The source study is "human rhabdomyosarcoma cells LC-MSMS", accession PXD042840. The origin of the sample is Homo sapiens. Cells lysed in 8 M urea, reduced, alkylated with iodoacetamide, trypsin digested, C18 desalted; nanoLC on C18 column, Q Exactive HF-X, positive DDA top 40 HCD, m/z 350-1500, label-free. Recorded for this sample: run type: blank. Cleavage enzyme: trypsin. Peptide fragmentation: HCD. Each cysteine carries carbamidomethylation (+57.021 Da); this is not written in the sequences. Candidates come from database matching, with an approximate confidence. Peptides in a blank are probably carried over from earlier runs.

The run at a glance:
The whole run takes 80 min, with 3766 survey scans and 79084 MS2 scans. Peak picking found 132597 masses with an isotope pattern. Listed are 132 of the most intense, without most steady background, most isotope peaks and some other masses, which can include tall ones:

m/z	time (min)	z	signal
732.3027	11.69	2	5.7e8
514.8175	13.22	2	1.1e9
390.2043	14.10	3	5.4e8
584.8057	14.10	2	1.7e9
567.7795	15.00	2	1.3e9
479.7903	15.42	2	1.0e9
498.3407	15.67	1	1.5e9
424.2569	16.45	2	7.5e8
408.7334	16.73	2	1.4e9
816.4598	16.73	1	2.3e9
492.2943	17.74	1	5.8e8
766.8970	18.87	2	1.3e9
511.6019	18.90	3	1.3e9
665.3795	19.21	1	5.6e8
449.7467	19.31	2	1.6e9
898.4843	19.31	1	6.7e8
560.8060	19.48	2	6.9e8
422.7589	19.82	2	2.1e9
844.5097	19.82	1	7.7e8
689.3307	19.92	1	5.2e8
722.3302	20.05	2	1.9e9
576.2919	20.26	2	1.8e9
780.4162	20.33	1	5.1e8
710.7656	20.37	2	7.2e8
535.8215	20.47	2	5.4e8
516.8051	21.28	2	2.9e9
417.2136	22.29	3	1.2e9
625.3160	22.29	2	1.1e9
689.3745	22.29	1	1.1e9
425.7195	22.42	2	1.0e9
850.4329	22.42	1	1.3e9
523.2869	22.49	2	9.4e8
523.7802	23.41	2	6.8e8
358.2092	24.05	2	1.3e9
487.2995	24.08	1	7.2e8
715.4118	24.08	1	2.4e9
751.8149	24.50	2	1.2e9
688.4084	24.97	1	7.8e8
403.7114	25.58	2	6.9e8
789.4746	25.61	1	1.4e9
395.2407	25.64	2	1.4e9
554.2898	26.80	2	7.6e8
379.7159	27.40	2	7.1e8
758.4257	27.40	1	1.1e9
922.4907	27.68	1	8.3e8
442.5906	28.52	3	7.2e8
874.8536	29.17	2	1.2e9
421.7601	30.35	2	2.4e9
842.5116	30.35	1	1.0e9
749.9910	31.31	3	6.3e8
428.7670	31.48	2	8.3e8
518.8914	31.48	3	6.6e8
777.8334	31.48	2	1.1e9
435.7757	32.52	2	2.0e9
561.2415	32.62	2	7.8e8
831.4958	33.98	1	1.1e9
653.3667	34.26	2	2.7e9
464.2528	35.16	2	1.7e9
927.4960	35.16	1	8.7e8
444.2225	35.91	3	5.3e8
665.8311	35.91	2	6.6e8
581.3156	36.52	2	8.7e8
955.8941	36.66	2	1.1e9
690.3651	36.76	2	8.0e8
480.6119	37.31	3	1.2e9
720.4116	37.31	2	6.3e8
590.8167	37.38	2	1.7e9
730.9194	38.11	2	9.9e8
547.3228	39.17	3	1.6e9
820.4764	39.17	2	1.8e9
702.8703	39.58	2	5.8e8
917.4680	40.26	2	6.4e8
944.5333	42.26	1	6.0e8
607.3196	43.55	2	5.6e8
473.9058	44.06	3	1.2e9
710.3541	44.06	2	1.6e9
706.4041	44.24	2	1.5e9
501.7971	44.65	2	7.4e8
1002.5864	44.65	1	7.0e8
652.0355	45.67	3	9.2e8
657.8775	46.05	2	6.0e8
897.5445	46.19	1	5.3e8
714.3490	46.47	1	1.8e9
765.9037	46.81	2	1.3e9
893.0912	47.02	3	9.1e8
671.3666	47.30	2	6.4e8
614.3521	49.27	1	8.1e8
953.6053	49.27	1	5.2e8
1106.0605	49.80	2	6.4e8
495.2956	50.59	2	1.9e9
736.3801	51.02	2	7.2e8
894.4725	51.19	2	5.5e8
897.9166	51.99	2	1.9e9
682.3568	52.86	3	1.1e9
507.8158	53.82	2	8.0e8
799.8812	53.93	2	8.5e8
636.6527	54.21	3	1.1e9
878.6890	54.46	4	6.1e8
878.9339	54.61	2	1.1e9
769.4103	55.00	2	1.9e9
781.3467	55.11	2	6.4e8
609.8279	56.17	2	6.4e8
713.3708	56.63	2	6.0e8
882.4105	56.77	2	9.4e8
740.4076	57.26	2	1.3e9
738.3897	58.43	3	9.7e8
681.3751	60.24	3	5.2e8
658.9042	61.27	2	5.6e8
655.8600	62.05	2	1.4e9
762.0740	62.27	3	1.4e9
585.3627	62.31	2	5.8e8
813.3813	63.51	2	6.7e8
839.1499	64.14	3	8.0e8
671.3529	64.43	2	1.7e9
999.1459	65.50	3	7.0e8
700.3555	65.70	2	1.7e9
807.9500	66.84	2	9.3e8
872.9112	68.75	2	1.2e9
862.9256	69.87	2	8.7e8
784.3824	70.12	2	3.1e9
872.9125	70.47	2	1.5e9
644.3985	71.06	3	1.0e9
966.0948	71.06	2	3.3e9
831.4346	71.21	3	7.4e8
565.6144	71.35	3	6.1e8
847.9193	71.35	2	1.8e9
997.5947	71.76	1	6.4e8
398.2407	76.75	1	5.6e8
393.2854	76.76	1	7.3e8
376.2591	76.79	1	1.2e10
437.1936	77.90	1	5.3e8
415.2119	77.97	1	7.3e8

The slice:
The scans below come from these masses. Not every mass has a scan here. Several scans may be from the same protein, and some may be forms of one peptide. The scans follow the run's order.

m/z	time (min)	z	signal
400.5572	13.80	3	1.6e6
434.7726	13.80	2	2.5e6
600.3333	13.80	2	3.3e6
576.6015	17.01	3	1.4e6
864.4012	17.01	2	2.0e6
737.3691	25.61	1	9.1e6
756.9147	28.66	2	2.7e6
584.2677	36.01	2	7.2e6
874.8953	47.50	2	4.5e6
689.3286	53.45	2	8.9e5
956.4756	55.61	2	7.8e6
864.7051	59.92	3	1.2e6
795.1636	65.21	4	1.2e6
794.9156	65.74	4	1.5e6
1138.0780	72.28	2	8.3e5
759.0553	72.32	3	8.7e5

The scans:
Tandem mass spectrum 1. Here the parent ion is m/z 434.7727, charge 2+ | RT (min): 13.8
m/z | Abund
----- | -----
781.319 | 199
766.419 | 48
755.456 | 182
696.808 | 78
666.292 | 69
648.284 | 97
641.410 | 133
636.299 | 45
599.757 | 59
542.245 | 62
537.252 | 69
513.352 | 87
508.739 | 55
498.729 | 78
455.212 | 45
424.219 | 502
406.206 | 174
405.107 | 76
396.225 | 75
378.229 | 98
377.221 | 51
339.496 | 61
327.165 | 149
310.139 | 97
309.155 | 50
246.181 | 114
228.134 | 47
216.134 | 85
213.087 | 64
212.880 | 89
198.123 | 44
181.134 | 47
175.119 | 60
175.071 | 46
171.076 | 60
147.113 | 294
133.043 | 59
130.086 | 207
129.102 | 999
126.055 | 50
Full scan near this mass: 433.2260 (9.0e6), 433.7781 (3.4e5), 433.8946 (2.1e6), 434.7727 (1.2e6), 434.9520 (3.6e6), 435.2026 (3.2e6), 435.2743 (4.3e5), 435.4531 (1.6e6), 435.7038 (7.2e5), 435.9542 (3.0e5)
Ion assignments:
m/z 147.113: y(1) +K
m/z 513.352: y(4) +LRP
m/z 641.410: y(5) +Q
m/z 755.456: y(6) +N
m/z 378.229: y(6)^2
m/z 228.134: b(2) +IN
m/z 129.102: y(1)-H2O
m/z 130.086: y(1)-NH3
Best hit: INQLRPK (confidence 0.99)
Source protein: Leucine-rich repeat-containing protein 17 (LRRC17, Q8N6Y2)
Another precursor seems to contribute: ESKPPDSSKDECMVK, 4+, precursor 434.95. Ions: y(2) 246.181, y(3) 377.221, y(4) 537.252, y(5) 666.292, y(6) 781.319

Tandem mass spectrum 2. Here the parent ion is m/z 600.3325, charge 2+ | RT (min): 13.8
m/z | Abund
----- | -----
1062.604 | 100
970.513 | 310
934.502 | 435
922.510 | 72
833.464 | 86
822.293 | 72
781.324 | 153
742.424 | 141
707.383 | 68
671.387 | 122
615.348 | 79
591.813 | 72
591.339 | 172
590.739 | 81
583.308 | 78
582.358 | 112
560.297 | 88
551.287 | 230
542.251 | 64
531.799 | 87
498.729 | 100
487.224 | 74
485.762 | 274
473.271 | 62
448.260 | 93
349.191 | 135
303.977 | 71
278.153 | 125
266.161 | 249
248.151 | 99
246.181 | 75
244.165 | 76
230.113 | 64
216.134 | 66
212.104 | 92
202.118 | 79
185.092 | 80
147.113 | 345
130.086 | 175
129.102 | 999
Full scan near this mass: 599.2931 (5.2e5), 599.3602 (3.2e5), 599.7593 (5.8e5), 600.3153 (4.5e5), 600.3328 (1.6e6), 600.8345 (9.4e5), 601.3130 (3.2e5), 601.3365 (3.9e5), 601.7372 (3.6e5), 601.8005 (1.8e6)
Ion assignments:
m/z 147.113: y(1) +K
m/z 278.153: y(2) +M
m/z 349.191: y(3) +A
m/z 448.260: y(4) +V
m/z 934.502: y(9)
m/z 1062.604: y(10) +K
m/z 531.799: y(10)^2
m/z 266.161: b(2) +HK
m/z 922.510: b(9)
m/z 129.102: y(1)-H2O
m/z 130.086: y(1)-NH3
m/z 248.151: b(2)-H2O
m/z 591.813: p-NH3^2
Best hit: HKTTGQVVAMK (confidence 0.99)
Source protein: Cyclin-dependent kinase 1 (CDK1, P06493)

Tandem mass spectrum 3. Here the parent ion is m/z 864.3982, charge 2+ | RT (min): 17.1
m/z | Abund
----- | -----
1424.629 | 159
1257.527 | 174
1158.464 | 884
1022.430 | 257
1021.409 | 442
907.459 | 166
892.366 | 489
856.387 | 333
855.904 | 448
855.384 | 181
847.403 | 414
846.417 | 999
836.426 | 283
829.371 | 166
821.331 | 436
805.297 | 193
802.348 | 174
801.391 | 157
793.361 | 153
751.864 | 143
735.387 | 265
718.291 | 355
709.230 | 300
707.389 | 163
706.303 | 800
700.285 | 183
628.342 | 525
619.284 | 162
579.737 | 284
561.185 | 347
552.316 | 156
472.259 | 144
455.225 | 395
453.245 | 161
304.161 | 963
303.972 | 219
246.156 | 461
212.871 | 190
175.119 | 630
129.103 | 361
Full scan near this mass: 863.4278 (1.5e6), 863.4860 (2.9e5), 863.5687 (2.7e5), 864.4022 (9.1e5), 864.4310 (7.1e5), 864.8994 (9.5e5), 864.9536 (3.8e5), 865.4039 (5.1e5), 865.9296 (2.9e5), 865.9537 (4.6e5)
Ion assignments:
m/z 175.119: y(1) +R
m/z 304.161: y(2) +E
m/z 706.303: y(6)
m/z 821.331: y(7) +N[Deamidated]
m/z 892.366: y(8) +A
m/z 1021.409: y(9) +E
m/z 1158.464: y(10) +H
m/z 579.737: y(10)^2
m/z 1257.527: y(11) +V
m/z 793.361: y(14)^2 +LNT
m/z 707.389: b(7)
m/z 836.426: b(8) +E
m/z 907.459: b(9) +A
m/z 1424.629: b(14)
m/z 453.245: b(5)-H2O
m/z 552.316: b(6)-H2O
m/z 855.384: p-H2O^2
Best hit: AALNTVHEAN[Deamidated]GTEDER (confidence 0.99)
Source protein: LIM and senescent cell antigen-like-containing domain protein 3 (LIMS3, P0CW19)

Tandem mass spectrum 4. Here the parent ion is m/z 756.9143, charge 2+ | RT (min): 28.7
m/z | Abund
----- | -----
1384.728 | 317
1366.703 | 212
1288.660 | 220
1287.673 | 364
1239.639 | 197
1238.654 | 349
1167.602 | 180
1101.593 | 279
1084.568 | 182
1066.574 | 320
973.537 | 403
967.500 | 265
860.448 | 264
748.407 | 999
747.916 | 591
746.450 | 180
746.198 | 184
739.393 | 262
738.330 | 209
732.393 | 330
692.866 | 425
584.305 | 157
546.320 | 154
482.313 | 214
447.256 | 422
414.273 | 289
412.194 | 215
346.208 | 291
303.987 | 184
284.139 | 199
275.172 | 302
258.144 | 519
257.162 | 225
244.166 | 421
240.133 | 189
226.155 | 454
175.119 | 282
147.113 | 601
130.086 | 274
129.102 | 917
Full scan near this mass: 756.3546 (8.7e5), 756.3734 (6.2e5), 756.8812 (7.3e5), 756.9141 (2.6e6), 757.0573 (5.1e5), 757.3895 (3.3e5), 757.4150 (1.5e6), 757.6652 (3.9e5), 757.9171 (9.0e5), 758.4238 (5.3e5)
Ion assignments:
m/z 147.113: y(1) +K
m/z 275.172: y(2) +Q
m/z 346.208: y(3) +A
m/z 447.256: y(4) +T
m/z 546.320: y(5) +V
m/z 732.393: y(7) +GE
m/z 860.448: y(8) +Q
m/z 973.537: y(9) +L
m/z 1101.593: y(10) +Q
m/z 1287.673: y(11) +W
m/z 1384.728: y(12) +P
m/z 692.866: y(12)^2
m/z 226.155: b(2) +KP
m/z 967.500: b(8)
m/z 1066.574: b(9) +V
m/z 1167.602: b(10) +T
m/z 584.305: b(10)^2
m/z 1238.654: b(11) +A
m/z 1366.703: b(12) +Q
m/z 129.102: y(1)-H2O
m/z 130.086: y(1)-NH3
m/z 257.162: y(2)-H2O
m/z 258.144: y(2)-NH3
m/z 1084.568: y(10)-NH3
m/z 747.916: p-H2O^2
m/z 748.407: p-NH3^2
m/z 284.139: int. PW
Best hit: KPWQLQGEVTAQK (confidence 0.99)
Source protein: U3 small nucleolar ribonucleoprotein protein MPP10 (MPHOSPH10, O00566)

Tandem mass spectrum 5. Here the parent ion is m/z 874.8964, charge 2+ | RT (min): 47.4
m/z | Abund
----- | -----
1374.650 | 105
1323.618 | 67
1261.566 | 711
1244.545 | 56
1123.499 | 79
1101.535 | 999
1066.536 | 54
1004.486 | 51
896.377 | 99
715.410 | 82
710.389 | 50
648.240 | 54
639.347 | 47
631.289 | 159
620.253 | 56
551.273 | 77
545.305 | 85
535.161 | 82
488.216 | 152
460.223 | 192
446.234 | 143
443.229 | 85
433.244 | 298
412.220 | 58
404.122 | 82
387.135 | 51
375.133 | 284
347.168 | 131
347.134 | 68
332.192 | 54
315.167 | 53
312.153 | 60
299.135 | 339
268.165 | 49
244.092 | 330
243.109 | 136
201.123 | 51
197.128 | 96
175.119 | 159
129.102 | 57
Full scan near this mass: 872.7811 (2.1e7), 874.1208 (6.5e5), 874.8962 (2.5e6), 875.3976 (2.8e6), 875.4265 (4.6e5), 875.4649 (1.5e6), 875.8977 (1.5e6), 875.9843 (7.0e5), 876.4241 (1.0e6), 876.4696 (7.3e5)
Ion assignments:
m/z 175.119: y(1) +R
m/z 347.168: y(3) +GD
m/z 446.234: y(4) +V
m/z 545.305: y(5) +V
m/z 715.410: y(7) +GL
m/z 1004.486: y(9) +EC
m/z 1101.535: y(10) +P
m/z 551.273: y(10)^2
m/z 1261.566: y(11) +C
m/z 631.289: y(11)^2
m/z 1374.650: y(12) +I
m/z 244.092: b(3) +AGD
m/z 375.133: b(4) +M
m/z 488.216: b(5) +I
m/z 1244.545: y(11)-NH3
m/z 460.223: a(5)
m/z 387.135: int. CPE
Best hit: AGDMICPECGLVVGDR (confidence 0.99)
Source protein: Transcription initiation factor IIB (GTF2B, Q00403)

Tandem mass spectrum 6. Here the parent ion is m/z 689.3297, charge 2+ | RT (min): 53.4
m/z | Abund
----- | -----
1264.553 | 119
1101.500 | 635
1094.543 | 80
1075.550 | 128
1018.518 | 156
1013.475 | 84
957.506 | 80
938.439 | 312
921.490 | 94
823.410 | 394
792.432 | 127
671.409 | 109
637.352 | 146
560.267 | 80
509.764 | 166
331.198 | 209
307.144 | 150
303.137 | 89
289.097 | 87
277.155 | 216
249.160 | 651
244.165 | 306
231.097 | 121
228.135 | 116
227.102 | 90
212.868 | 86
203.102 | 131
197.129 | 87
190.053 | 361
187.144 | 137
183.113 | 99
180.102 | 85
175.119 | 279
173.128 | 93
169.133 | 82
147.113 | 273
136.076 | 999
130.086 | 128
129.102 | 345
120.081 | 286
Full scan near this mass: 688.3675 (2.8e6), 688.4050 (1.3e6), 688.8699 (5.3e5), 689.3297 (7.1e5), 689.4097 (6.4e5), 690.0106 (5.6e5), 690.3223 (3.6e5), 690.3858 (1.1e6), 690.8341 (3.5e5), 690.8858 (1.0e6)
Ion assignments:
m/z 175.119: y(1) +R
m/z 637.352: y(4) +WYI
m/z 823.410: y(6) +GE
m/z 938.439: y(7) +D
m/z 1101.500: y(8) +Y
m/z 1264.553: y(9) +Y
m/z 277.155: b(2) +LY
m/z 249.160: a(2)
m/z 136.076: imm(Y)
Best hit: LYYDGEWYIR (confidence 0.99)
Source protein: Breast cancer metastasis-suppressor 1-like protein (BRMS1L, Q5PSV4)

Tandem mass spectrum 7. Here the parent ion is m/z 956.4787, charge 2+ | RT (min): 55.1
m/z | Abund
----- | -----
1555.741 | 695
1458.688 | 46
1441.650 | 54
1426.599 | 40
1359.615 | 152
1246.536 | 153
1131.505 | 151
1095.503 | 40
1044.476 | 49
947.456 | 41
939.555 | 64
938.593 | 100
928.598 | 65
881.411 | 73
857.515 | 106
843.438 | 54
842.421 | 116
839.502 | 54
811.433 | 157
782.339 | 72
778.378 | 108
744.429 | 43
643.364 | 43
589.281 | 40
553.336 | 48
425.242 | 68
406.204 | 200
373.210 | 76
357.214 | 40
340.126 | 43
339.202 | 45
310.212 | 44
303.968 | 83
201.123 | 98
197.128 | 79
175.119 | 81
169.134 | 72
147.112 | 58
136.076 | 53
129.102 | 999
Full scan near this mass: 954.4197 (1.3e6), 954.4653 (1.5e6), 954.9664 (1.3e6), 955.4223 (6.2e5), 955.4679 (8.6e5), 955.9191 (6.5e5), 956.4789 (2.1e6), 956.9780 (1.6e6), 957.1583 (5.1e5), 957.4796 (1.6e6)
Ion assignments:
m/z 175.119: y(1) +R
m/z 406.204: y(4) +GSS
m/z 782.339: y(7) +FND
m/z 881.411: y(8) +V
m/z 1044.476: y(9) +Y
m/z 1131.505: y(10) +S
m/z 1246.536: y(11) +D
m/z 1359.615: y(12) +L
m/z 1458.688: y(13) +V
m/z 1555.741: y(14) +P
m/z 778.378: y(14)^2
m/z 842.421: y(15)^2 +K
m/z 357.214: b(3) +DLK
m/z 553.336: b(5) +PV
m/z 1441.650: y(13)-NH3
m/z 339.202: b(3)-H2O
m/z 201.123: a(2)
m/z 169.134: int. PV-CO
m/z 197.128: int. PV
m/z 310.212: int. PVL
m/z 425.242: int. PVLD
m/z 136.076: imm(Y)
Best hit: DLKPVLDSYVFNDGSSR (confidence 0.99)
Source protein: Tumor susceptibility gene 101 protein (TSG101, Q99816)

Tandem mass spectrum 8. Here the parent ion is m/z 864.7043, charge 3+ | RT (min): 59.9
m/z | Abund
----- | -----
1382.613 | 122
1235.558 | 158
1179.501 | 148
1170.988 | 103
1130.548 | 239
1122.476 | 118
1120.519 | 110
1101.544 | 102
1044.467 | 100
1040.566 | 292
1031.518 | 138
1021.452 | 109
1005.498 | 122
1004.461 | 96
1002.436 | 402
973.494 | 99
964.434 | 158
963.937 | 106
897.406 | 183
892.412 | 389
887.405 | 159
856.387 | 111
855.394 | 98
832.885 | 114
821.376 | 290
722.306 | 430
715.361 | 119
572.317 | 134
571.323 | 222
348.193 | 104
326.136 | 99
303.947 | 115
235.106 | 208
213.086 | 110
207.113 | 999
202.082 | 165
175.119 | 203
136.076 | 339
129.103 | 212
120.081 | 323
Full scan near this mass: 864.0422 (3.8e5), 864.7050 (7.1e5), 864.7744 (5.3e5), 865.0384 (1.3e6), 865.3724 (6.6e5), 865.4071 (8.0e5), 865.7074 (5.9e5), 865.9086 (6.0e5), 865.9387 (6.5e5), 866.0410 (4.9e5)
Ion assignments:
m/z 175.119: y(1) +R
m/z 715.361: y(5)
m/z 887.405: y(7) +GD
m/z 1002.436: y(8) +N[Deamidated]
m/z 1130.548: y(9) +K
m/z 832.885: y(13)^2
m/z 963.937: y(15)^2 +FD
m/z 1021.452: y(16)^2 +D
m/z 1122.476: y(18)^2 +SD
m/z 1179.501: y(19)^2 +N
m/z 235.106: b(2) +SF
m/z 1170.988: y(19)-NH3^2
m/z 207.113: a(2)
m/z 202.082: int. NS
m/z 120.081: imm(F)
m/z 136.076: imm(Y)
m/z 964.434: y(15)^2 M+1
Best hit: SFNSDDFDYEELKN[Deamidated]GDYVFMR (confidence 0.99)
Source protein: Glucose-induced degradation protein 4 homolog (GID4, Q8IVV7)

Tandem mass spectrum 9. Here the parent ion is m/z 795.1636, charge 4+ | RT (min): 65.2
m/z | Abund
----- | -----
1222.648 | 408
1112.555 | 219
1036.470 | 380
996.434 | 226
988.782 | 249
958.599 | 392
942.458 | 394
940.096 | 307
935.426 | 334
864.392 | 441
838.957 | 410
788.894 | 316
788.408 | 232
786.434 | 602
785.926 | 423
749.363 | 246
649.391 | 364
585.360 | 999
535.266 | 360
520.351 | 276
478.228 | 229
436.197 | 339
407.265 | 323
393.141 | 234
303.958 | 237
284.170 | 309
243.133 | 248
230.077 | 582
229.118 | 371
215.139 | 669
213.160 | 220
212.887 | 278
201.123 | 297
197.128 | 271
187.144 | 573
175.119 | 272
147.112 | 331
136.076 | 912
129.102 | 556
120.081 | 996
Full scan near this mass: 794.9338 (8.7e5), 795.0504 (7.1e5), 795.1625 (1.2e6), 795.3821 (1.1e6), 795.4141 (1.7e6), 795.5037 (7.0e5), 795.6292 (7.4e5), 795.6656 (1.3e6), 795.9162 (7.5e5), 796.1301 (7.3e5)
Ion assignments:
m/z 147.112: y(1) +K
m/z 284.170: y(2) +H
m/z 942.458: y(8)
m/z 1112.555: y(10) +GL
m/z 838.957: y(16)^2
m/z 1222.648: y(23)^2
m/z 229.118: b(2) +LD
m/z 129.102: y(1)-H2O
m/z 201.123: a(2)
m/z 393.141: int. DYN
m/z 120.081: imm(F)
m/z 136.076: imm(Y)
Best hit: LDYNNIPTVVFSHPPIGTVGLTEDEAIHK selected as M+1 (confidence 0.60) or LDYN[Deamidated]NIPTVVFSHPPIGTVGLTEDEAIHK (confidence 0.20) or LDYNN[Deamidated]IPTVVFSHPPIGTVGLTEDEAIHK (confidence 0.10)
Source protein: Glutathione reductase, mitochondrial (GSR, P00390)

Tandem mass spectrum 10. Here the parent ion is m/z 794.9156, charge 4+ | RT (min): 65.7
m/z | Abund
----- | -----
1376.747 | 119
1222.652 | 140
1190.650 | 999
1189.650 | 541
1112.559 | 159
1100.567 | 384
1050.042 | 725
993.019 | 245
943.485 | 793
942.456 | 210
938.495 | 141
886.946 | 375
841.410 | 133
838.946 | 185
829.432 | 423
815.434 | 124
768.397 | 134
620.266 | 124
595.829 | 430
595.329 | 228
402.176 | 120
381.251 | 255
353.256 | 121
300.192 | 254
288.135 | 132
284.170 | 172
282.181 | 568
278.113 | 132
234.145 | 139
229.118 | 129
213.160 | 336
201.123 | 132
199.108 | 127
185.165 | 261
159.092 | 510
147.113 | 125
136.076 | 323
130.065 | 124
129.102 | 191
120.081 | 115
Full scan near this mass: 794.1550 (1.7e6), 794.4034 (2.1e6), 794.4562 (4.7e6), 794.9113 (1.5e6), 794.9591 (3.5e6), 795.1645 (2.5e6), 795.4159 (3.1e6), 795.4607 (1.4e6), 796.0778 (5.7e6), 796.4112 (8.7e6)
Ion assignments:
m/z 147.113: y(1) +K
m/z 284.170: y(2) +H
m/z 841.410: y(7)
m/z 942.456: y(8) +T
m/z 1112.559: y(10) +GL
m/z 838.946: y(16)^2
m/z 1222.652: y(23)^2
m/z 815.434: y(23)^3
m/z 229.118: b(2) +LD
m/z 620.266: b(5) +YNN
m/z 129.102: y(1)-H2O
m/z 201.123: a(2)
m/z 120.081: imm(F)
m/z 136.076: imm(Y)
Best hit: LDYNNIPTVVFSHPPIGTVGLTEDEAIHK (confidence 0.90)
Source protein: Glutathione reductase, mitochondrial (GSR, P00390)

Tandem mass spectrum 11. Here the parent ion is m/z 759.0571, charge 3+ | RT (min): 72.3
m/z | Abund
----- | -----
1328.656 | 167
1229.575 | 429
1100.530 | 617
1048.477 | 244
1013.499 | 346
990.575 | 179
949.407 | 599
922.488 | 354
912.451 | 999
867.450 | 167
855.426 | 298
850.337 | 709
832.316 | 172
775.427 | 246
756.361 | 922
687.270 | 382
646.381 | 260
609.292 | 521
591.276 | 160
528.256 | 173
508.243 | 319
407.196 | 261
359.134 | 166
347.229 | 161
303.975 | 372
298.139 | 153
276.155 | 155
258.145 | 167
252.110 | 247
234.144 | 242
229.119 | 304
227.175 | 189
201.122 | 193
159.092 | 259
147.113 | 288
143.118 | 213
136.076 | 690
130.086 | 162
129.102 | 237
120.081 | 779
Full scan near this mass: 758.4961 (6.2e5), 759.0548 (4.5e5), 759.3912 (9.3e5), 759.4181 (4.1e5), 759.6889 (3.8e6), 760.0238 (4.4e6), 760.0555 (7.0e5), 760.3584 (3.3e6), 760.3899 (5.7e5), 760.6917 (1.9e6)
Ion assignments:
m/z 147.113: y(1) +K
m/z 234.144: y(2) +S
m/z 347.229: y(3) +I
m/z 646.381: y(6) +GEI
m/z 775.427: y(7) +E
m/z 922.488: y(8) +F
m/z 129.102: y(1)-H2O
m/z 130.086: y(1)-NH3
m/z 143.118: a(2)
m/z 120.081: imm(F)
m/z 136.076: imm(Y)
Best hit: GLTEEYPTLTTFFEGEIISK (confidence 0.90)
Source protein: Glucose-induced degradation protein 4 homolog (GID4, Q8IVV7)

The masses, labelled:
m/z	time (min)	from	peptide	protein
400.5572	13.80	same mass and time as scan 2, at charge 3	HKTTGQVVAMK	CDK1
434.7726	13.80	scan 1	INQLRPK	LRRC17
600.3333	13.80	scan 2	HKTTGQVVAMK	CDK1
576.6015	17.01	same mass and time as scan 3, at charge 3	AALNTVHEAN[Deamidated]GTEDER	LIMS3
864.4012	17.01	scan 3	AALNTVHEAN[Deamidated]GTEDER	LIMS3
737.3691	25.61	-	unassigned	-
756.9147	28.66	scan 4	KPWQLQGEVTAQK	MPHOSPH10
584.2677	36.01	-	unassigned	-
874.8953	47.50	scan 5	AGDMICPECGLVVGDR	GTF2B
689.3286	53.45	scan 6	LYYDGEWYIR	BRMS1L
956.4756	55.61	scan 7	DLKPVLDSYVFNDGSSR	TSG101
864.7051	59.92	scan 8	SFNSDDFDYEELKN[Deamidated]GDYVFMR	GID4
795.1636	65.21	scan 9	LDYNNIPTVVFSHPPIGTVGLTEDEAIHK selected as M+1 (modification uncertain)	GSR
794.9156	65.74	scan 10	LDYNNIPTVVFSHPPIGTVGLTEDEAIHK	GSR
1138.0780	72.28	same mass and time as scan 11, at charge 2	GLTEEYPTLTTFFEGEIISK	GID4
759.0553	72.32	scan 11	GLTEEYPTLTTFFEGEIISK	GID4

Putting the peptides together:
- Scans 8 and 11: 2 peptides of Glucose-induced degradation protein 4 homolog (GID4, Q8IVV7). These scans cover residues 163-182 and 214-234 of its 300 residues.